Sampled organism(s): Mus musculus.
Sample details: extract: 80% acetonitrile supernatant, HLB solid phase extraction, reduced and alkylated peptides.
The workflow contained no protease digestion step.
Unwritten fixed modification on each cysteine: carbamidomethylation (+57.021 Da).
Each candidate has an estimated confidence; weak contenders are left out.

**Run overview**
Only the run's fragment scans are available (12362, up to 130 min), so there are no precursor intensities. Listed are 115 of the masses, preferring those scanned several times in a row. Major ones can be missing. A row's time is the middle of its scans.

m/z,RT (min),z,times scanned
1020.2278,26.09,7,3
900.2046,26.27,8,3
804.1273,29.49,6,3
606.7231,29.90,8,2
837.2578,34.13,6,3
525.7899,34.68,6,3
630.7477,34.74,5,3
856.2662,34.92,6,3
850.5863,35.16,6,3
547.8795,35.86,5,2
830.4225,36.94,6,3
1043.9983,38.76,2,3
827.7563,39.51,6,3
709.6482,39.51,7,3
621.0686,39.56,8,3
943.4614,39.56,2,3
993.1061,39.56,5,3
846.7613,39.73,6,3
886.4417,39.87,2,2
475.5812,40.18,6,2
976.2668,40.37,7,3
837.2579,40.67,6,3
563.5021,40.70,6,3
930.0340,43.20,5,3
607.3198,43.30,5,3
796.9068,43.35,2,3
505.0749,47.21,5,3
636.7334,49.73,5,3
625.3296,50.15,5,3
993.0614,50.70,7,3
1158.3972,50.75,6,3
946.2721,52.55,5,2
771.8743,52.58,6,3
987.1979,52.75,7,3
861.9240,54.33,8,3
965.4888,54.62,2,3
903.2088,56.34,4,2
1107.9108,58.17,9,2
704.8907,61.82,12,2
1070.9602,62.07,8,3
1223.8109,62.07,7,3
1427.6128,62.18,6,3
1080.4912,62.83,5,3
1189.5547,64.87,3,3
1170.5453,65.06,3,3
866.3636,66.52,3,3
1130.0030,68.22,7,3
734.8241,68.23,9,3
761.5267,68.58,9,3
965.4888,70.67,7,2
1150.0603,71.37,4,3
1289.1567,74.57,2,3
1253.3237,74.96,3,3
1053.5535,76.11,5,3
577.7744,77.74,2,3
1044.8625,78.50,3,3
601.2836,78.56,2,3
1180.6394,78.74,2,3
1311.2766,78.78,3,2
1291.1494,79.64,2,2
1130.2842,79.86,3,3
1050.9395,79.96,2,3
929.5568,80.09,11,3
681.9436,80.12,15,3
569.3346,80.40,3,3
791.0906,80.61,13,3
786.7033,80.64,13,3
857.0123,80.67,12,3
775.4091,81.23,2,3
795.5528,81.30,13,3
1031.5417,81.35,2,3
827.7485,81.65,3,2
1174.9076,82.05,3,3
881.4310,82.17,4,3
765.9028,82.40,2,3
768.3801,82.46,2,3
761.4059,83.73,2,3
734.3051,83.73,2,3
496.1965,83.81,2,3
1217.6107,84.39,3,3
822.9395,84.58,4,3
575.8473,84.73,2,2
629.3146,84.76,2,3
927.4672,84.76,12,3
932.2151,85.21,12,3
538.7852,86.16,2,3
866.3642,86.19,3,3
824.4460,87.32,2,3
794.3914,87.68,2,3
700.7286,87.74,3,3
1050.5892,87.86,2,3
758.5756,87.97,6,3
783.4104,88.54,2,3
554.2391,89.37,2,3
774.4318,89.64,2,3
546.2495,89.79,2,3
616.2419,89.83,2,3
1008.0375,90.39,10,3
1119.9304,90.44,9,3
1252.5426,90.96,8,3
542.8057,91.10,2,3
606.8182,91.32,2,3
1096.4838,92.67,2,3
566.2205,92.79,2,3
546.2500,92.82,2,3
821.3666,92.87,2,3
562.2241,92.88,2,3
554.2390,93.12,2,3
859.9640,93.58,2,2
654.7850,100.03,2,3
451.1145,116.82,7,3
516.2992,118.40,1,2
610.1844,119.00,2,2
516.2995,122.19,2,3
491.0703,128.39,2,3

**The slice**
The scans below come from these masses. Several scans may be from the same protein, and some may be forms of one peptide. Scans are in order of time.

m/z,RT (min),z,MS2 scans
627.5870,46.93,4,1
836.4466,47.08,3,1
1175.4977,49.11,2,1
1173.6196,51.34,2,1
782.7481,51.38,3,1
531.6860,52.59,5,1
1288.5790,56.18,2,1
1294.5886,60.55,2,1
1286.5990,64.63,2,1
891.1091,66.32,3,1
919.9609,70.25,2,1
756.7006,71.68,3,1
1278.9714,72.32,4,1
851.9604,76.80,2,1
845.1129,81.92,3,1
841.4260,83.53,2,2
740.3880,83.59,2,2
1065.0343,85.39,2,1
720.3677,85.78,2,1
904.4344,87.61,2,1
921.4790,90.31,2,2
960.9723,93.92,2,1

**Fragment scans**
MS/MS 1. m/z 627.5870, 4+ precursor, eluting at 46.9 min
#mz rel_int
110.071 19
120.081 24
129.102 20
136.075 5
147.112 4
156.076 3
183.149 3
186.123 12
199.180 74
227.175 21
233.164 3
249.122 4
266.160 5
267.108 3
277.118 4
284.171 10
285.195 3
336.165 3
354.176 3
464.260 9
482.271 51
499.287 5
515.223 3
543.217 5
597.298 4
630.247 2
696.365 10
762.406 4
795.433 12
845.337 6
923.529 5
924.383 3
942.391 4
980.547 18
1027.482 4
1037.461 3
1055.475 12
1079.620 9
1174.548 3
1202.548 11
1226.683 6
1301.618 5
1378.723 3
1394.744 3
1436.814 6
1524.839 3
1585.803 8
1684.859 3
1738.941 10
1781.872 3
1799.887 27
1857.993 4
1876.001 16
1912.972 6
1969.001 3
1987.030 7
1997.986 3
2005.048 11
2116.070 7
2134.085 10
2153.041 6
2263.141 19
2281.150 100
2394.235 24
First choice: IIFEEHSQSPLFVGKVVDPTHK (very strong)
Interpreted peaks: 2281.15 = y20; 199.18 = a2; 482.27 = y4; 2394.24 = y21; 120.08 = immonium F; 227.18 = b2; 129.10 = y1-H2O; 110.07 = immonium H; 2263.14 = y20-H2O; 980.55 = y9; 1876.00 = y17; 795.43 = y7; 186.12 = internal-GK; 2005.05 = y18; 2134.09 = y19; 1738.94 = y16; 284.17 = y2; 696.37 = y6; 1079.62 = y10; 464.26 = y4-H2O; 1987.03 = y18-H2O; 2116.07 = y19-H2O; 1226.68 = y11; 1436.81 = y13; 266.16 = y2-H2O; 923.53 = y8; 543.22 = internal-FEEH; 277.12 = internal-FE; 1857.99 = y17-H2O; 597.30 = y5; 147.11 = y1; 249.12 = internal-FE-CO; 267.11 = internal-EH; 336.17 = internal-PTH

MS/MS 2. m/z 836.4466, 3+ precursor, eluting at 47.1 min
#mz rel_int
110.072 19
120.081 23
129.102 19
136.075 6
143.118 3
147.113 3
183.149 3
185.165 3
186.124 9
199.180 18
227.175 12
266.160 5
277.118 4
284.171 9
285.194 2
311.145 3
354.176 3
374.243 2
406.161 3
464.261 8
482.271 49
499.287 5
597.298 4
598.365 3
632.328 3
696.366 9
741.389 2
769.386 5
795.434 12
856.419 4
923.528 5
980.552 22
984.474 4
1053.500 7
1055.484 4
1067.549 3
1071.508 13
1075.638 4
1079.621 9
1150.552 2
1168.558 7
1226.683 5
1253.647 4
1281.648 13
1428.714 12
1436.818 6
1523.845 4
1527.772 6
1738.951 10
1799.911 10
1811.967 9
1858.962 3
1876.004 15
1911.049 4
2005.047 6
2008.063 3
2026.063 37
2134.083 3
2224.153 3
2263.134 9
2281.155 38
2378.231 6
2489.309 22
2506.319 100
Same neutral mass as scan 1, in a different charge state and at about the same time. The peaks in common include that scan's y10, y11, y13, y16, y17, y18, y19 and y20.
First choice: IIFEEHSQSPLFVGKVVDPTHK (very strong)
Interpreted peaks: 482.27 = y4; 2281.16 = y20; 2026.06 = b18; 120.08 = immonium F; 980.55 = y9; 129.10 = y1-H2O; 110.07 = immonium H; 199.18 = a2; 1876.00 = y17; 1071.51 = b9; 1281.65 = b11; 227.18 = b2; 795.43 = y7; 1428.71 = b12; 1738.95 = y16; 1811.97 = b16; 1079.62 = y10; 284.17 = y2; 696.37 = y6; 2263.13 = y20-H2O; 186.12 = internal-GK; 464.26 = y4-H2O; 1168.56 = b10; 1053.50 = b9-H2O; 2005.05 = y18; 1436.82 = y13; 1527.77 = b13; 769.39 = b6; 266.16 = y2-H2O; 1226.68 = y11; 923.53 = y8; 597.30 = y5; 1253.65 = a11; 984.47 = b8; 856.42 = b7; 1523.85 = y14; 277.12 = internal-FE; 1911.05 = b17; 2008.06 = b18-H2O; 2134.08 = y19; 2224.15 = b20; 147.11 = y1; 1067.55 = y19 2+; 406.16 = internal-FEE; 632.33 = b5; 1858.96 = y17-NH3; 1150.55 = b10-H2O; 741.39 = a6; 374.24 = b3

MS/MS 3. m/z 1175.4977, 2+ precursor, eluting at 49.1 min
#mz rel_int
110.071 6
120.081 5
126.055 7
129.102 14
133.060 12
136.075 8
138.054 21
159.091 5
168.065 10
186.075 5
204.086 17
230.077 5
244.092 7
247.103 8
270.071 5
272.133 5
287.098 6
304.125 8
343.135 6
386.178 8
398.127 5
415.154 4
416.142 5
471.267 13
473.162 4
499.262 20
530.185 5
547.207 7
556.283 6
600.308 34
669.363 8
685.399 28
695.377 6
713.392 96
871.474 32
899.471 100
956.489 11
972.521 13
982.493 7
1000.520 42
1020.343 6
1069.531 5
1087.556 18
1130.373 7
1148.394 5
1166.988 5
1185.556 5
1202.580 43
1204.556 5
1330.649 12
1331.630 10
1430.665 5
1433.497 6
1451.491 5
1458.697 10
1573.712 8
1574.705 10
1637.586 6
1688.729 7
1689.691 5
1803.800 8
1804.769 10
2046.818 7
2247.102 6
First choice: RDNLTLWTSDQQDDDGGEGNN (very strong)
Interpreted peaks: 899.47 = b7; 713.39 = b6; 1202.58 = b10; 1000.52 = b8; 600.31 = b5; 871.47 = a7; 685.40 = a6; 499.26 = b4; 1087.56 = b9; 471.27 = a4; 972.52 = a8; 133.06 = y1; 1330.65 = b11; 1458.70 = b12; 1574.71 = b13 iso1; 1803.80 = b15; 386.18 = b3; 304.13 = y3; 247.10 = y2; 1573.71 = b13; 982.49 = b8-H2O; 244.09 = internal-DQ; 547.21 = y6; 1688.73 = b14; 1433.50 = y14-H2O; 1637.59 = y15; 287.10 = y3-NH3; 1020.34 = y10; 695.38 = b6-H2O; 530.19 = y6-NH3; 230.08 = y2-NH3; 1148.39 = y11; 272.13 = b2; 1069.53 = b9-H2O; 1185.56 = b10-NH3; 416.14 = y4-NH3; 1166.99 = p-NH3 2+; 159.09 = immonium W; 1451.49 = y14; 473.16 = y5-NH3; 415.15 = y4-H2O

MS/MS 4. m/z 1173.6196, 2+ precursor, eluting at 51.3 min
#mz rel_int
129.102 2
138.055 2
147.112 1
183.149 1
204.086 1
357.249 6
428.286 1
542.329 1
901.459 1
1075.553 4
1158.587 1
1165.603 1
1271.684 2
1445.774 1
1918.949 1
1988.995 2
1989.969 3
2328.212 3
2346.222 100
First choice: ITRIFNSGADLSGITEENAPLK (strong)
Interpreted peaks: 2346.22 = p; 357.25 = y3; 1075.55 = b10; 1989.97 = b19; 1271.68 = y12; 129.10 = y1-H2O; 147.11 = y1; 428.29 = y4; 542.33 = y5; 901.46 = y8; 1918.95 = b18; 1445.77 = b14; 1158.59 = y11

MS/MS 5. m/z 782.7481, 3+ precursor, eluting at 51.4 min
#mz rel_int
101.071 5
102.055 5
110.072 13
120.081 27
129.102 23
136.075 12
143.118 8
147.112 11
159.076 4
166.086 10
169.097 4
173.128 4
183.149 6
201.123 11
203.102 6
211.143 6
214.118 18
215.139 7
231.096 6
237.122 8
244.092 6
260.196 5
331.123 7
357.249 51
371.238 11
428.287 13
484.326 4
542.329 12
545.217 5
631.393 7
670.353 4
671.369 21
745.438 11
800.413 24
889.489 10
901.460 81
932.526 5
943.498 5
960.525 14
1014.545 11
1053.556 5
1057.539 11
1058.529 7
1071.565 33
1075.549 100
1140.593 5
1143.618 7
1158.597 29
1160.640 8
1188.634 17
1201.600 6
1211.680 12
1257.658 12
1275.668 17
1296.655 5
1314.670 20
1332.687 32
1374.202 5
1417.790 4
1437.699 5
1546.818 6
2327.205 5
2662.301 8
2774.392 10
Same neutral mass as scan 4, at another charge and at about the same time. Shared peaks include that scan's b10, y1, y3, y4, y5, y8 and y11.
First choice: ITRIFNSGADLSGITEENAPLK (very strong)
Interpreted peaks: 1075.55 = b10; 901.46 = y8; 357.25 = y3; 1071.57 = y10; 1332.69 = b13; 1158.60 = y11; 120.08 = immonium F; 800.41 = y7; 129.10 = y1-H2O; 671.37 = y6; 1314.67 = b13-H2O; 1188.63 = b11; 1275.67 = b12; 960.53 = b9; 428.29 = y4; 542.33 = y5; 1257.66 = b12-H2O; 371.24 = b3; 1014.55 = y9; 1057.54 = b10-H2O; 201.12 = internal-LS; 147.11 = y1; 745.44 = b6; 889.49 = b8; 1160.64 = a11; 331.12 = internal-SGAD; 215.14 = b2; 631.39 = b5; 1058.53 = b10-NH3; 1546.82 = b15; 183.15 = internal-PL-CO; 211.14 = internal-PL; 244.09 = internal-EN; 231.10 = internal-TE; 203.10 = internal-TE-CO; 932.53 = a9; 102.06 = immonium E; 260.20 = y2; 943.50 = b9-NH3; 1140.59 = y11-H2O; 1053.56 = y10-H2O; 173.13 = internal-LS-CO; 484.33 = b4; 169.10 = internal-AP

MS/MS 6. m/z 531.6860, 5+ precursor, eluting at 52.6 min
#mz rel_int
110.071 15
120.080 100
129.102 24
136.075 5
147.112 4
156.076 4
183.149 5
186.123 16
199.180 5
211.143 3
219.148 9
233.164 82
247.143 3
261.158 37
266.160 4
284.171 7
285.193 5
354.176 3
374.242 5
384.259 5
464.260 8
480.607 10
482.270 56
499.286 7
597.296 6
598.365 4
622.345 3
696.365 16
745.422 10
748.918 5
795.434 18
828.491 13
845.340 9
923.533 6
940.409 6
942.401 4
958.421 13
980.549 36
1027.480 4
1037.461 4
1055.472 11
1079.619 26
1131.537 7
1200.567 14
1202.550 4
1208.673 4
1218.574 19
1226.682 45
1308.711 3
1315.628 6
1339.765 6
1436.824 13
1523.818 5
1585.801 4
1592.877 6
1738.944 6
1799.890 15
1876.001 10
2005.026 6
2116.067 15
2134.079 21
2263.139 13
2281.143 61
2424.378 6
Against scan 1, the neutral mass is about 147.07 Da heavier. Recurring here: scan 1's y10, y11, y13, y16, y17, y18, y19 and y20. Shifted by that mass: scan 1's b2 to 374.24 (b3 here).
First choice: FIIFEEHSQSPLFVGKVVDPTHK (very strong)
Interpreted peaks: 120.08 = immonium F; 233.16 = a2; 2281.14 = y20; 482.27 = y4; 1226.68 = y11; 261.16 = b2; 980.55 = y9; 1079.62 = y10; 129.10 = y1-H2O; 2134.08 = y19; 1218.57 = b10; 795.43 = y7; 186.12 = internal-GK; 696.37 = y6; 2116.07 = y19-H2O; 110.07 = immonium H; 1200.57 = b10-H2O; 2263.14 = y20-H2O; 1436.82 = y13; 1876.00 = y17; 219.15 = internal-FV-CO; 464.26 = y4-H2O; 284.17 = y2; 1131.54 = b9; 2005.03 = y18; 923.53 = y8; 1315.63 = b11; 1738.94 = y16; 597.30 = y5; 1339.77 = y12; 183.15 = internal-PL-CO; 285.19 = internal-VGK; 374.24 = b3; 384.26 = internal-VGKV; 1208.67 = y11-H2O; 147.11 = y1; 266.16 = y2-H2O; 247.14 = internal-FV; 211.14 = internal-PL

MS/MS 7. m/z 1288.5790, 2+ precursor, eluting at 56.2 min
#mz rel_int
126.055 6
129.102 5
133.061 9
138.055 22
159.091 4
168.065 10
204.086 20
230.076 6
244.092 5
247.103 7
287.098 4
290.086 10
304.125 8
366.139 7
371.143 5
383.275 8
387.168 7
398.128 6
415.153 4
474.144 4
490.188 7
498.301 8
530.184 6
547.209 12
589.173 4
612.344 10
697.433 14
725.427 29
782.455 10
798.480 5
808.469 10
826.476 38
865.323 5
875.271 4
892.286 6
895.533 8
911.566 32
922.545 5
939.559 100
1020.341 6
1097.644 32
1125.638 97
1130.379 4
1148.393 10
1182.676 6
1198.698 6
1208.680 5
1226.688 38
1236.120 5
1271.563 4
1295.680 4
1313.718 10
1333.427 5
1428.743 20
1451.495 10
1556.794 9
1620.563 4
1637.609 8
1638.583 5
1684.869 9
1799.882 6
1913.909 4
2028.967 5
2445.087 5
Relative to scan 3, the neutral mass is about 226.16 Da heavier. The peaks in common include that scan's y1, y2, y3, y6, y10, y11 and y14. Moved by the same mass: that scan's b2 to 498.30 (b4 here), b3 to 612.34 (b5 here), b4 to 725.43 (b6 here), b5 to 826.48 (b7 here), b6 to 939.56 (b8 here).
First choice: LLRDNLTLWTSDQQDDDGGEGNN (very strong)
Interpreted peaks: 939.56 = b8; 1125.64 = b9; 1226.69 = b10; 826.48 = b7; 911.57 = a8; 1097.64 = a9; 725.43 = b6; 1428.74 = b12; 697.43 = a6; 547.21 = y6; 612.34 = b5; 1148.39 = y11; 1451.50 = y14; 1313.72 = b11; 808.47 = b7-H2O; 133.06 = y1; 1684.87 = b14; 1556.79 = b13; 498.30 = b4; 383.28 = b3; 304.13 = y3; 247.10 = y2; 490.19 = y5; 1020.34 = y10; 892.29 = y9; 230.08 = y2-NH3; 530.18 = y6-NH3; 1799.88 = b15; 798.48 = a7; 1333.43 = y13-NH3; 244.09 = internal-DQ; 1208.68 = b10-H2O; 1620.56 = y15-NH3; 287.10 = y3-NH3; 415.15 = y4-H2O; 875.27 = y9-NH3; 474.14 = internal-QDDD; 159.09 = immonium W

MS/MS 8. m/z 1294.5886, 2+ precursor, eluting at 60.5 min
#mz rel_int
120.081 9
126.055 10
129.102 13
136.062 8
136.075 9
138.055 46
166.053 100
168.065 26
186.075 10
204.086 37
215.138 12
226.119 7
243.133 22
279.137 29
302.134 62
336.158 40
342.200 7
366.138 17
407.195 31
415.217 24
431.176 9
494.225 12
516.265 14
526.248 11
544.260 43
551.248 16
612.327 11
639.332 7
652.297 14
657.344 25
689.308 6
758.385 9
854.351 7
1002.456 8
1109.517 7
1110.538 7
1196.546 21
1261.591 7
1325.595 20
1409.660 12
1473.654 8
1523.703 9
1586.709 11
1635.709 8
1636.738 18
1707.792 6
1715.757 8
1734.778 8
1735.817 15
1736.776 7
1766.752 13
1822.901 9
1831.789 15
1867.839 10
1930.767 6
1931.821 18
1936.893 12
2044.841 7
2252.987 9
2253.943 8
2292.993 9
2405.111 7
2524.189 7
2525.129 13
First choice: SDVLELTDENFESRVSDTGSAGLM(+15.99) (very strong)
Interpreted peaks: 166.05 = y1; 302.13 = b3; 544.26 = b5; 336.16 = y3; 407.20 = y4; 279.14 = y2; 657.34 = b6; 415.22 = b4; 243.13 = internal-LE; 1196.55 = y12; 1325.60 = y13; 1931.82 = y18; 551.25 = y6; 652.30 = y7; 516.27 = a5; 494.23 = y5; 1936.89 = b17; 215.14 = y2-CH4SO; 526.25 = b5-H2O; 1586.71 = y15; 2252.99 = b21; 2292.99 = b22-NH3; 758.39 = b7; 120.08 = immonium F; 1715.76 = y16; 1002.46 = b9; 2405.11 = b23-H2O; 1261.59 = y13-CH4SO; 854.35 = y9; 1109.52 = y11; 342.20 = internal-VLE; 639.33 = b6-H2O

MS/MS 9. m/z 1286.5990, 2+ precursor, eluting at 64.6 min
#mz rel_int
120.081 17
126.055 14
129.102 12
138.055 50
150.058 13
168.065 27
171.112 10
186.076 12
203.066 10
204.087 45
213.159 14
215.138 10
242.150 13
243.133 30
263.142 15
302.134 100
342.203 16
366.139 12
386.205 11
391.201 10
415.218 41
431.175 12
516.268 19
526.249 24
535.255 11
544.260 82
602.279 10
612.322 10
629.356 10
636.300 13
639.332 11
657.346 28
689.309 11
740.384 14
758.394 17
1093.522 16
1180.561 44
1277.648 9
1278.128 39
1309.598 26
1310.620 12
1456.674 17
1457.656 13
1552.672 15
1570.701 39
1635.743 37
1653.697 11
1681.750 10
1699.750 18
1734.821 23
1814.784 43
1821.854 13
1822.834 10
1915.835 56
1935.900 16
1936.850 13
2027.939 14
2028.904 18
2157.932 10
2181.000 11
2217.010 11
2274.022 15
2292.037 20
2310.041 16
Against scan 8, the neutral mass is about 15.98 Da lighter. The peaks in common include that scan's b3, b4, b5, b6 and b7. Shifted by that mass: that scan's y11 to 1093.52, y12 to 1180.56, y13 to 1309.60, y15 to 1570.70, y16 to 1699.75.
First choice: SDVLELTDENFESRVSDTGSAGLM (strong)
Interpreted peaks: 302.13 = b3; 544.26 = b5; 1915.84 = y18; 1180.56 = y12; 1814.78 = y17; 415.22 = b4; 1570.70 = y15; 1635.74 = b14; 243.13 = internal-LE; 657.35 = b6; 1309.60 = y13; 526.25 = b5-H2O; 1734.82 = b15; 2292.04 = b22-H2O; 516.27 = a5; 2028.90 = y19; 1699.75 = y16; 120.08 = immonium F; 1456.67 = y14; 758.39 = b7; 1093.52 = y11; 342.20 = internal-VLE; 2310.04 = b22; 263.14 = y2; 213.16 = internal-VL; 740.38 = b7-H2O; 242.15 = internal-AGL; 150.06 = y1; 1936.85 = b17; 636.30 = y7; 1821.85 = b16; 639.33 = b6-H2O; 535.26 = y6; 215.14 = internal-LT; 2157.93 = y20; 391.20 = y4; 1681.75 = y16-H2O; 171.11 = internal-GL; 203.07 = b2

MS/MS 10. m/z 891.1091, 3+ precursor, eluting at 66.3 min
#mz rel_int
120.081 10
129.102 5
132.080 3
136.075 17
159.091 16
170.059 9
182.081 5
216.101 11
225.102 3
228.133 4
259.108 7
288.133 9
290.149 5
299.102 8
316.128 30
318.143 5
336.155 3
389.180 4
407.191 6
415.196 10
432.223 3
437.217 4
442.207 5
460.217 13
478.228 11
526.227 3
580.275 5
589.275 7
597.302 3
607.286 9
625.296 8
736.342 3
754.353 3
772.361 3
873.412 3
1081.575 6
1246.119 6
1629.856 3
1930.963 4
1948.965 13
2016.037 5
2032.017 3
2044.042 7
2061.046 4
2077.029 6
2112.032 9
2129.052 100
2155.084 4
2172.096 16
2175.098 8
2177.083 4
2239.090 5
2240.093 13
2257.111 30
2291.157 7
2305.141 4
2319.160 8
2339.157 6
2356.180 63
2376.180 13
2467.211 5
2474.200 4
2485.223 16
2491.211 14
First choice: WEVQPATFRCVTDRLAIQFGNY (very strong)
Interpreted peaks: 2129.05 = y18; 2356.18 = y20; 2257.11 = y19; 316.13 = b2; 136.08 = immonium Y; 159.09 = immonium W; 2172.10 = b18; 2485.22 = y21; 2240.09 = y19-NH3; 2376.18 = b20; 120.08 = immonium F; 415.20 = b3; 2112.03 = y18-NH3; 288.13 = a2; 2319.16 = b19; 2044.04 = b17; 2291.16 = a19; 2339.16 = y20-NH3; 1081.58 = y9; 2467.21 = y21-H2O; 2239.09 = y19-H2O; 2016.04 = a17; 182.08 = y1; 228.13 = internal-VQ; 2155.08 = b18-NH3; 1930.96 = b16; 2032.02 = y17; 526.23 = b4-NH3

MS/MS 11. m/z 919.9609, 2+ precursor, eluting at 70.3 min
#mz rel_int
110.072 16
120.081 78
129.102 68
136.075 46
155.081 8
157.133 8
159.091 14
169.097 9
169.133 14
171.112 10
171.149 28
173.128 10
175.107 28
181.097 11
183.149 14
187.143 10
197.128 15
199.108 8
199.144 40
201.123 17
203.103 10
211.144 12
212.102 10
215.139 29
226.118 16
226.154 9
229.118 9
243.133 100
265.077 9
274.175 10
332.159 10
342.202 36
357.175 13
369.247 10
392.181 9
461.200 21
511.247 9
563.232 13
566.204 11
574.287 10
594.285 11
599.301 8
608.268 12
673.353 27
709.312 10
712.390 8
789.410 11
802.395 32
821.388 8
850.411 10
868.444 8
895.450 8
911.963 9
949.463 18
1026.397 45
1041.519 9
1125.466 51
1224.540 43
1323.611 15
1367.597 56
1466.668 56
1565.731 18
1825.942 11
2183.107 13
First choice: LEVPAYEFTSDDVVVVG (very strong)
Interpreted peaks: 243.13 = b2; 120.08 = immonium F; 1466.67 = b13; 1367.60 = b12; 136.08 = immonium Y; 199.14 = internal-VV; 342.20 = b3; 802.40 = b7; 215.14 = a2; 175.11 = y2; 171.15 = internal-VV-CO; 673.35 = b6; 461.20 = internal-PAYE; 1565.73 = b14; 949.46 = b8; 201.12 = internal-EV-CO; 197.13 = internal-VP; 169.13 = internal-VP-CO; 608.27 = internal-PAYEF; 274.18 = y3; 709.31 = internal-PAYEFT; 332.16 = internal-PAY; 169.10 = internal-PA; 229.12 = internal-EV

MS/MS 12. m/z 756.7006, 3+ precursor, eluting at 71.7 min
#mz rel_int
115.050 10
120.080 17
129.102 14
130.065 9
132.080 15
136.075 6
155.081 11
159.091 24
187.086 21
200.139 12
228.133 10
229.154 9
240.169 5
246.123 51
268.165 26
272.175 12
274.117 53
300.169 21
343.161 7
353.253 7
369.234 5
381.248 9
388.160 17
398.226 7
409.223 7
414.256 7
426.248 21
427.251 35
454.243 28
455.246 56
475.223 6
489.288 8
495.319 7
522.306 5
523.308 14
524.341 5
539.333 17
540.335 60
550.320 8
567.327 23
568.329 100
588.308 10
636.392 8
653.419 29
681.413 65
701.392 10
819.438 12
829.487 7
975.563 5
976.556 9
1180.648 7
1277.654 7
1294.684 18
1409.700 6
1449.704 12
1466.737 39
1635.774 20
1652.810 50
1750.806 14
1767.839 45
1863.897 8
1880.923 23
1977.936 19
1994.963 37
First choice: SWNLDWGDNGFFKILRGEN (very strong)
Interpreted peaks: 274.12 = b2; 246.12 = a2; 1652.81 = y14; 1767.84 = y15; 1466.74 = y13; 1994.96 = y17; 159.09 = immonium W; 1880.92 = y16; 1635.77 = y14-NH3; 1977.94 = y17-NH3; 1294.68 = y11; 120.08 = immonium F; 388.16 = b3; 1750.81 = y15-NH3; 1449.70 = y13-NH3; 200.14 = internal-NL-CO; 588.31 = y5; 701.39 = y6; 228.13 = internal-NL; 115.05 = y1-H2O; 976.56 = y8; 1863.90 = y16-NH3; 1277.65 = y11-NH3; 343.16 = internal-NLD; 829.49 = y7; 1180.65 = y10; 475.22 = y4; 1409.70 = y12

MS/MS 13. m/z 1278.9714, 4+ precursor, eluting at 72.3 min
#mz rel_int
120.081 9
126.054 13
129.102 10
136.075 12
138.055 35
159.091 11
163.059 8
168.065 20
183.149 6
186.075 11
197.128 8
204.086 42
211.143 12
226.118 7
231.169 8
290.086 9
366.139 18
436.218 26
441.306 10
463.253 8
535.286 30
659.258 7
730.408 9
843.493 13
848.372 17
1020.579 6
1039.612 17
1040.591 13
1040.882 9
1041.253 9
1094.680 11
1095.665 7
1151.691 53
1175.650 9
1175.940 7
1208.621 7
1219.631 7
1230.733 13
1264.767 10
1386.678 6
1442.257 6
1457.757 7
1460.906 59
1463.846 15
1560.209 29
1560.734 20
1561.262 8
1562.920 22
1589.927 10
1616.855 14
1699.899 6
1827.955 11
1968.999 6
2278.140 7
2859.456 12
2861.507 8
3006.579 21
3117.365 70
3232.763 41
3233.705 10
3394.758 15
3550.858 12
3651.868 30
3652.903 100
First choice: no reliable match

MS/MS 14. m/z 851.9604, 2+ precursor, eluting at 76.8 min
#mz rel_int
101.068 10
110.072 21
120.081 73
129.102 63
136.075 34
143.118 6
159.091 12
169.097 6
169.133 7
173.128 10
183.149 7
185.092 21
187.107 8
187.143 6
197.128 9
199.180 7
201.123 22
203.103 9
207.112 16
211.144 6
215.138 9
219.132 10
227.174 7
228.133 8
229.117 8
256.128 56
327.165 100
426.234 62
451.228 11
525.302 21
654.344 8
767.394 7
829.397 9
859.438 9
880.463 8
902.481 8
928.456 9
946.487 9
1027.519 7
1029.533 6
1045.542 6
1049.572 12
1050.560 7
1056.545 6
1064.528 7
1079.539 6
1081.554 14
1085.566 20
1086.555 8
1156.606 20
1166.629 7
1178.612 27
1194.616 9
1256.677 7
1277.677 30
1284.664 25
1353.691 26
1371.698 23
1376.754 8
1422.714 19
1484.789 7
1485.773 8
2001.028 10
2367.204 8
First choice: (+42.01)-AAAAVVEFQRAQSLLS (very strong)
Interpreted peaks: 327.17 = b4; 120.08 = immonium F; 426.23 = b5; 256.13 = b3; 1277.68 = y11; 1178.61 = y10; 1353.69 = b13-H2O; 1284.66 = b12; 1371.70 = b13; 201.12 = y2-H2O; 185.09 = b2; 525.30 = b6; 1156.61 = b11; 1085.57 = b10; 1049.57 = y9; 219.13 = y2; 1376.75 = y12; 228.13 = a3; 654.34 = b7; 229.12 = internal-VE; 199.18 = internal-LL-CO; 227.17 = internal-LL; 1484.79 = b14; 1256.68 = a12

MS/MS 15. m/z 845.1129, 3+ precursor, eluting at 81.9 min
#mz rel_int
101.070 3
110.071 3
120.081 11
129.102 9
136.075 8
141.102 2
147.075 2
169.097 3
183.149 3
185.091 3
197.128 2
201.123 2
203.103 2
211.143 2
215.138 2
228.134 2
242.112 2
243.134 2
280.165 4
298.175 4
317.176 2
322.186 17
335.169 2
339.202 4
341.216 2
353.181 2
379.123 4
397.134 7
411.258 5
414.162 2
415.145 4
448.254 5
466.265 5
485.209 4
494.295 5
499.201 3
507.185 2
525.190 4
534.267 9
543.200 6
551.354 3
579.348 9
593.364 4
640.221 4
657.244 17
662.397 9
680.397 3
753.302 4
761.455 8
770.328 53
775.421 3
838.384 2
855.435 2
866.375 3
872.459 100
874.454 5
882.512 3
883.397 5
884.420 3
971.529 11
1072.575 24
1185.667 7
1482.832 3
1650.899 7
First choice: (-17.03)-QDSTQNLIPAPSLLTVPLQPDFR (very strong)
Interpreted peaks: 872.46 = y7; 770.33 = b7; 1072.58 = y9; 322.19 = y2; 657.24 = b6; 120.08 = immonium F; 971.53 = y8; 579.35 = internal-PAPSLL; 534.27 = y4; 1650.90 = y15; 1185.67 = y10; 397.13 = b4-H2O; 543.20 = b5; 411.26 = internal-PSLL; 466.27 = internal-PAPSL; 298.18 = internal-PSL; 525.19 = b5-H2O; 753.30 = b7-NH3; 280.17 = internal-PSL-H2O; 415.15 = b4; 640.22 = b6-NH3; 339.20 = internal-PLQ; 183.15 = internal-IP-CO; 169.10 = internal-PA; 101.07 = immonium Q; 882.51 = y16 2+; 1482.83 = y13; 185.09 = internal-PS; 866.38 = b8-NH3; 228.13 = internal-NL; 211.14 = internal-IP; 201.12 = internal-SL; 353.18 = internal-PAPS; 341.22 = internal-NLI; 215.14 = internal-LT; 141.10 = internal-PA-CO; 855.44 = y7-NH3; 197.13 = internal-VP

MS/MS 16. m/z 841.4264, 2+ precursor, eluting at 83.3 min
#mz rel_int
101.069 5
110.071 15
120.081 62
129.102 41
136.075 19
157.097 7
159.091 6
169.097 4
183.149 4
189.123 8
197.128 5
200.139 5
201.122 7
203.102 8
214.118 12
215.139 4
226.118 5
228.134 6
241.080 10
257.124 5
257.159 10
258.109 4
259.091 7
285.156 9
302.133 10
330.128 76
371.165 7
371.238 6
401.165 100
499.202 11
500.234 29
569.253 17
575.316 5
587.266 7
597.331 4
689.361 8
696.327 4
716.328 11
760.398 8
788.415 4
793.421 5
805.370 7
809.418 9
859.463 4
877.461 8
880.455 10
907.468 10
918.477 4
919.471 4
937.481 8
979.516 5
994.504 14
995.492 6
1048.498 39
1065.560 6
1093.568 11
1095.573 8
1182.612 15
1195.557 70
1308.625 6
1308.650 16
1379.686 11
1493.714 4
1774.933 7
First choice: (+42.01)-TDAAVSFAKDFLAGGVA (very strong)
Interpreted peaks: 401.17 = b4; 330.13 = b3; 1195.56 = b11; 120.08 = immonium F; 129.10 = internal-GV-CO; 1048.50 = b10; 500.23 = b5; 569.25 = b6-H2O; 1308.65 = b12; 1182.61 = y12; 214.12 = internal-GGV; 716.33 = b7-H2O; 1379.69 = b13; 241.08 = b2-H2O; 302.13 = a3; 285.16 = y4-H2O; 1095.57 = y11; 189.12 = y2; 587.27 = b6; 157.10 = internal-GV; 805.37 = b8; 259.09 = b2; 228.13 = y3-H2O; 200.14 = internal-AK; 258.11 = internal-DAA; 859.46 = y9-H2O; 1493.71 = b15

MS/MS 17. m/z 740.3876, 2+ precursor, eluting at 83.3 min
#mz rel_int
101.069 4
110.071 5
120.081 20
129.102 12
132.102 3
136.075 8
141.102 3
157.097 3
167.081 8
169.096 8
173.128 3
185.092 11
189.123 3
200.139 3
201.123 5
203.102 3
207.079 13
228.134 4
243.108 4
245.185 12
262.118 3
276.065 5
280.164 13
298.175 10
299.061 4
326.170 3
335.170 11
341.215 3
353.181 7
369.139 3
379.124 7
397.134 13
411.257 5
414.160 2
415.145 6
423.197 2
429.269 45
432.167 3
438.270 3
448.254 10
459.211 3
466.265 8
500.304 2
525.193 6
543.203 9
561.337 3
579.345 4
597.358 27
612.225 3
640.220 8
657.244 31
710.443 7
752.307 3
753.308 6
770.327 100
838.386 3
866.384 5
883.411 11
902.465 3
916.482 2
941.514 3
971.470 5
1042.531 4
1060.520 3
Compared with scan 15, this peptide measures about 1053.56 Da lighter. Shared peaks include scan 15's b4, b5, b6 and b7. Moved by the same mass: scan 15's y13 to 429.27 (y4 here).
First choice: (-17.03)-QDSTQNLIPAPSLL (very strong)
Interpreted peaks: 770.33 = b7; 429.27 = y4; 657.24 = b6; 597.36 = y6; 397.13 = b4-H2O; 280.16 = internal-PSL-H2O; 245.19 = y2; 883.41 = b8; 185.09 = internal-PS; 298.18 = internal-PSL; 543.20 = b5; 169.10 = internal-PA; 167.08 = internal-PS-H2O; 466.27 = internal-PAPSL; 640.22 = b6-NH3; 710.44 = y7; 353.18 = internal-PAPS; 753.31 = b7-NH3; 415.15 = b4; 525.19 = b5-H2O; 201.12 = internal-SL; 866.38 = b8-NH3; 411.26 = y4-H2O; 579.35 = y6-H2O; 243.11 = internal-QN; 228.13 = internal-NL; 101.07 = immonium Q; 132.10 = y1; 157.10 = internal-PS-CO; 200.14 = internal-NL-CO; 173.13 = internal-SL-CO; 341.22 = internal-NLI; 438.27 = internal-NLIP; 141.10 = internal-PA-CO; 500.30 = y5

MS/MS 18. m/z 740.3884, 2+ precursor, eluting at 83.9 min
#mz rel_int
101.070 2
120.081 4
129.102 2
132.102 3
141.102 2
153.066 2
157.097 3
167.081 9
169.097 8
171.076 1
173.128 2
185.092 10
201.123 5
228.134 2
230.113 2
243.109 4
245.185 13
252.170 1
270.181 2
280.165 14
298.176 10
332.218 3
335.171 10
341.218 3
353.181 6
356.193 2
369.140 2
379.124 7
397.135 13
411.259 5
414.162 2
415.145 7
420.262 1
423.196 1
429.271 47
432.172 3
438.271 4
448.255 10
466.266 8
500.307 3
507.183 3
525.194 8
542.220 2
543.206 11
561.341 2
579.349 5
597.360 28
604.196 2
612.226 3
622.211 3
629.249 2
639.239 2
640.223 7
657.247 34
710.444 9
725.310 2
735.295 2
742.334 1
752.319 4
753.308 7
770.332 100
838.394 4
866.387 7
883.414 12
The same precursor as scan 17. The peaks in common include that scan's b7, b8, y1, y2, y4, y5, y6 and y7.
First choice: (-17.03)-QDSTQNLIPAPSLL (very strong)
Interpreted peaks: 770.33 = b7; 429.27 = y4; 657.25 = b6; 597.36 = y6; 280.17 = internal-PSL-H2O; 397.14 = b4-H2O; 245.19 = y2; 883.41 = b8; 543.21 = b5; 185.09 = internal-PS; 298.18 = internal-PSL; 710.44 = y7; 167.08 = internal-PS-H2O; 466.27 = internal-PAPSL; 525.19 = b5-H2O; 169.10 = internal-PA; 640.22 = b6-NH3; 415.15 = b4; 866.39 = b8-NH3; 753.31 = b7-NH3; 353.18 = internal-PAPS; 579.35 = y6-H2O; 201.12 = internal-SL; 411.26 = y4-H2O; 243.11 = internal-QN; 438.27 = internal-NLIP; 752.32 = b7-H2O; 500.31 = y5; 132.10 = y1; 432.17 = internal-DSTQ; 341.22 = internal-NLI; 157.10 = internal-PS-CO; 332.22 = y3; 639.24 = b6-H2O; 230.11 = internal-TQ; 228.13 = internal-NL; 141.10 = internal-PA-CO; 629.25 = a6; 173.13 = internal-SL-CO; 356.19 = internal-QNL; 101.07 = immonium Q; 742.33 = a7

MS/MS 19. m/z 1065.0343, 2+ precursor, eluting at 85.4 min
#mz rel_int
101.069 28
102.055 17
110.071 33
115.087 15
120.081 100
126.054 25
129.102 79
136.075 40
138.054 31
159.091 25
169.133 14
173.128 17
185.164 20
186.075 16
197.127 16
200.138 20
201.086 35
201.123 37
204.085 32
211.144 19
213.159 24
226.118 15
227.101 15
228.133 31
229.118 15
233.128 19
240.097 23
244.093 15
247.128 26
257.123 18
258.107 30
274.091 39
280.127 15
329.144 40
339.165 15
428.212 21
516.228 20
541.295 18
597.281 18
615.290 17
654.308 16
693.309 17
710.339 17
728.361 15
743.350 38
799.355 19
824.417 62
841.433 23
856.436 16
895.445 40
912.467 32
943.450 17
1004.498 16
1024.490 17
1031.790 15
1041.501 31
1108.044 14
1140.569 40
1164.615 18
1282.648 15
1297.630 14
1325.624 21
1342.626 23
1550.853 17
First choice: SLLDNQGLAEVSDIAEQVLD (strong)
Interpreted peaks: 824.42 = b8-NH3; 1140.57 = b11; 895.45 = b9-NH3; 329.14 = internal-AEQ; 201.12 = b2; 912.47 = b9; 1041.50 = b10; 101.07 = immonium Q; 247.13 = y2; 841.43 = b8; 1342.63 = b13; 428.21 = internal-AEQV; 1325.62 = b13-NH3; 173.13 = a2; 1024.49 = b10-NH3; 710.34 = b7-H2O; 102.06 = immonium E; 654.31 = b6-NH3; 229.12 = y2-H2O; 728.36 = b7

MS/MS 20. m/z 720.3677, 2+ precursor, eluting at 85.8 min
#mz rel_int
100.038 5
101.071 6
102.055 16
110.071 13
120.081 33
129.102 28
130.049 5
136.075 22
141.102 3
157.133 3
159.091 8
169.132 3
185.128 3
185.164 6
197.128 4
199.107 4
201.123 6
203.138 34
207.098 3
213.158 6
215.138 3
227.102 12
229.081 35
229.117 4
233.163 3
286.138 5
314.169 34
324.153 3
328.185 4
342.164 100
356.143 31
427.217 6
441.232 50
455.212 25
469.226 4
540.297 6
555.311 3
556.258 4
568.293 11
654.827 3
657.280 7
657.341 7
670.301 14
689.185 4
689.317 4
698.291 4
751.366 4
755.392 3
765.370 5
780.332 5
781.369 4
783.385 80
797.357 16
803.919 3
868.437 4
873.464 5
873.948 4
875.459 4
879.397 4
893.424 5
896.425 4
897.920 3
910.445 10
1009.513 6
First choice: (+42.01)-GELVDNLPEEVLA (very strong)
Interpreted peaks: 342.16 = b3; 783.39 = b7; 441.23 = b4; 229.08 = b2; 203.14 = y2; 314.17 = a3; 356.14 = internal-PEE; 455.21 = internal-PEEV; 102.06 = immonium E; 670.30 = b6; 227.10 = internal-PE; 568.29 = internal-PEEVL; 657.34 = y6; 201.12 = internal-EV-CO; 213.16 = internal-LV; 185.16 = internal-LV-CO; 100.04 = b1; 765.37 = b7-H2O; 199.11 = internal-PE-CO; 469.23 = internal-LPEE; 556.26 = b5; 229.12 = internal-EV; 328.19 = internal-LVD; 185.13 = y2-H2O; 324.15 = b3-H2O; 755.39 = a7

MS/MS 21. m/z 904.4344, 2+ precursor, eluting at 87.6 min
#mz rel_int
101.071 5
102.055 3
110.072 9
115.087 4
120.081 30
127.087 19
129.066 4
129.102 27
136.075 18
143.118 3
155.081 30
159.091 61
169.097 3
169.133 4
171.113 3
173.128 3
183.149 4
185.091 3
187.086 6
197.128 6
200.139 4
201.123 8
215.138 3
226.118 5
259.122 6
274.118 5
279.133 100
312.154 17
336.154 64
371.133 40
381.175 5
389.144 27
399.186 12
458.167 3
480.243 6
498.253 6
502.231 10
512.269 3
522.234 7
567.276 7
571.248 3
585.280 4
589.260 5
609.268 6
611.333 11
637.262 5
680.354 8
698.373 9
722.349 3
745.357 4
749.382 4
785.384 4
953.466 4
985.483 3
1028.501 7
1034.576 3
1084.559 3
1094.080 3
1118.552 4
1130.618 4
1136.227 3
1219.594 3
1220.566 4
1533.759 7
First choice: DSWISPVDSVLSWGPY (very strong)
Interpreted peaks: 279.13 = y2; 336.15 = y3; 159.09 = immonium W; 371.13 = b3-H2O; 155.08 = internal-GP; 389.14 = b3; 127.09 = internal-GP-CO; 136.08 = immonium Y; 312.15 = internal-PVD; 399.19 = internal-SPVD; 502.23 = b4; 201.12 = internal-IS; 522.23 = y4; 197.13 = internal-PV; 609.27 = y5; 498.25 = internal-PVDSV; 274.12 = internal-SW; 589.26 = b5; 785.38 = b7; 169.13 = internal-PV-CO; 173.13 = internal-IS-CO; 1219.59 = y11; 571.25 = b5-H2O; 722.35 = y6; 185.09 = internal-SP

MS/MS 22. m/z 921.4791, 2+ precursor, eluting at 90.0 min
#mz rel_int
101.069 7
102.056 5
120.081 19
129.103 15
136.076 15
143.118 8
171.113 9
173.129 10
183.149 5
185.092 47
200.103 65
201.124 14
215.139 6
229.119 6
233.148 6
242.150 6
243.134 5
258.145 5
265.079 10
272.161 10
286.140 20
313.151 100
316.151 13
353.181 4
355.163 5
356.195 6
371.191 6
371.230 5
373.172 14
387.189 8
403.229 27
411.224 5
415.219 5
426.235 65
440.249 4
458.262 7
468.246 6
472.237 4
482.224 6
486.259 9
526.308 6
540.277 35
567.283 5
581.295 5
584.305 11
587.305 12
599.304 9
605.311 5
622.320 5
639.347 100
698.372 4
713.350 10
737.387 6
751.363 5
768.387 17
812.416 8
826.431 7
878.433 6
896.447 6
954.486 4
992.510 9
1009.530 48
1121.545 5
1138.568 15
First choice: (+42.01)-AAQLNVEQLEVSLDGLT (very strong)
Interpreted peaks: 639.35 = b6; 313.15 = b3; 426.24 = b4; 200.10 = internal-AQ; 1009.53 = b9; 185.09 = b2; 540.28 = b5; 286.14 = internal-LDG; 768.39 = b7; 1138.57 = b10; 373.17 = internal-SLDG; 201.12 = internal-SL; 316.15 = internal-EVS; 587.31 = y6-H2O; 272.16 = y3-H2O; 173.13 = internal-SL-CO; 171.11 = internal-GL; 992.51 = b9-NH3; 143.12 = internal-GL-CO; 387.19 = y4-H2O; 101.07 = immonium Q; 896.45 = b8; 233.15 = y2; 371.19 = internal-EQL; 356.20 = internal-QLN; 878.43 = b8-H2O; 215.14 = y2-H2O; 229.12 = internal-VE; 242.15 = internal-QL; 243.13 = internal-LE; 605.31 = y6; 622.32 = b6-NH3; 751.36 = b7-NH3; 102.06 = y1-H2O; 1121.55 = b10-NH3; 415.22 = internal-VSLD; 353.18 = internal-EQL-H2O

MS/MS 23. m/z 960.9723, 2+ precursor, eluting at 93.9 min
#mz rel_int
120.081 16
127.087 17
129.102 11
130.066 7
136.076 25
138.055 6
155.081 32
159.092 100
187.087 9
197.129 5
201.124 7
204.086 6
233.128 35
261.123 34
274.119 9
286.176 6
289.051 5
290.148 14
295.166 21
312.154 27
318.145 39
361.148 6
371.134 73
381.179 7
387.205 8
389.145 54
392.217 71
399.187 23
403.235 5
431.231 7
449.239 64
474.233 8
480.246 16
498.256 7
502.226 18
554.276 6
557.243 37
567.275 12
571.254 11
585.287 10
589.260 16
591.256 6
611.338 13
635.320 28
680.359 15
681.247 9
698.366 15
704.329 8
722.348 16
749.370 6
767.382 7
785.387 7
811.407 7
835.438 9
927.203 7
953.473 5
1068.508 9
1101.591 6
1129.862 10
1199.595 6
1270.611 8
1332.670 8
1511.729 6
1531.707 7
Against scan 21, this peptide measures about 113.08 Da heavier. Recurring here: scan 21's b3, b4, b5 and b7. Moved by the same mass: scan 21's y2 to 392.22 (y3 here), y3 to 449.24 (y4 here), y4 to 635.32 (y5 here), y5 to 722.35 (y6 here), y6 to 835.44 (y7 here).
First choice: DSWISPVDSVLSWGPYL (very strong)
Interpreted peaks: 159.09 = immonium W; 371.13 = b3-H2O; 392.22 = y3; 449.24 = y4; 389.15 = b3; 318.15 = internal-GPY; 233.13 = internal-PY-CO; 261.12 = internal-PY; 155.08 = internal-GP; 635.32 = y5; 312.15 = internal-PVD; 136.08 = immonium Y; 399.19 = internal-SPVD; 295.17 = y2; 502.23 = b4; 127.09 = internal-GP-CO; 722.35 = y6; 589.26 = b5; 611.34 = internal-PVDSVL; 571.25 = b5-H2O; 274.12 = internal-SW; 1068.51 = b10-H2O; 835.44 = y7; 387.21 = internal-SWI; 1332.67 = y12; 704.33 = y6-H2O; 474.23 = a4; 785.39 = b7; 498.26 = internal-PVDSV; 767.38 = b7-H2O; 431.23 = y4-H2O; 201.12 = internal-IS; 361.15 = a3; 1199.60 = b11; 1511.73 = b14-H2O; 197.13 = internal-PV

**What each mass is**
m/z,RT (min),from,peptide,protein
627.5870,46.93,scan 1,IIFEEHSQSPLFVGKVVDPTHK,Serpina1e
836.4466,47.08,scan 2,IIFEEHSQSPLFVGKVVDPTHK,Serpina1e
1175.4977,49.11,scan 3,RDNLTLWTSDQQDDDGGEGNN,Ywhag
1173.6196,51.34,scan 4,ITRIFNSGADLSGITEENAPLK,Serpina1e
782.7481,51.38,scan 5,ITRIFNSGADLSGITEENAPLK,Serpina1e
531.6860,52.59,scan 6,FIIFEEHSQSPLFVGKVVDPTHK,Serpina1e
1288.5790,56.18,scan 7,LLRDNLTLWTSDQQDDDGGEGNN,Ywhag
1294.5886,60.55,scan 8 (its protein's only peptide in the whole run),SDVLELTDENFESRVSDTGSAGLM(+15.99),Pdia3 (rests on one peptide)
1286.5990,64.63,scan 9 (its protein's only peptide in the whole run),SDVLELTDENFESRVSDTGSAGLM,Pdia3 (rests on one peptide)
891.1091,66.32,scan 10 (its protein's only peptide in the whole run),WEVQPATFRCVTDRLAIQFGNY,Bgn (rests on one peptide)
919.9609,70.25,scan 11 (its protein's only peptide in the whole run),LEVPAYEFTSDDVVVVG,Uqcrfs1 (rests on one peptide)
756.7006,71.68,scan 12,SWNLDWGDNGFFKILRGEN,Ctsb
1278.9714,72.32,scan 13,not assigned,-
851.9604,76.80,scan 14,(+42.01)-AAAAVVEFQRAQSLLS,Psmd11
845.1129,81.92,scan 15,(-17.03)-QDSTQNLIPAPSLLTVPLQPDFR,Lcn2
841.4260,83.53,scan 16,(+42.01)-TDAAVSFAKDFLAGGVA,Slc25a5
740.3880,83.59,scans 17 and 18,(-17.03)-QDSTQNLIPAPSLL,Lcn2
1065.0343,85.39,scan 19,SLLDNQGLAEVSDIAEQVLD,Scpep1
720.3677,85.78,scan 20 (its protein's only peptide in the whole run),(+42.01)-GELVDNLPEEVLA,Fbxl8 (rests on one peptide)
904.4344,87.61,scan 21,DSWISPVDSVLSWGPY,Scpep1
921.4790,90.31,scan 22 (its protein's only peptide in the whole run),(+42.01)-AAQLNVEQLEVSLDGLT,Acbd3 (rests on one peptide)
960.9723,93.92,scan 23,DSWISPVDSVLSWGPYL,Scpep1

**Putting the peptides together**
- Scans 1, 2, 4, 5 and 6: 3 peptides of Alpha-1-antitrypsin 1-5 (Serpina1e, Q00898). These scans cover residues 326-347 and 391-413 of its 413 residues.
- Scans 3 and 7: 2 peptides of 14-3-3 protein gamma (Ywhag, P61982). These scans cover residues 225-247 of its 247 residues.
- Scans 15, 17 and 18: 2 peptides of Neutrophil gelatinase-associated lipocalin (Lcn2, P11672). These scans cover residues 21-43 of its 200 residues.
- Scans 19, 21 and 23: 3 peptides of Retinoid-inducible serine carboxypeptidase (Scpep1, Q920A5). These scans cover residues 200-216 and 220-239 of its 452 residues.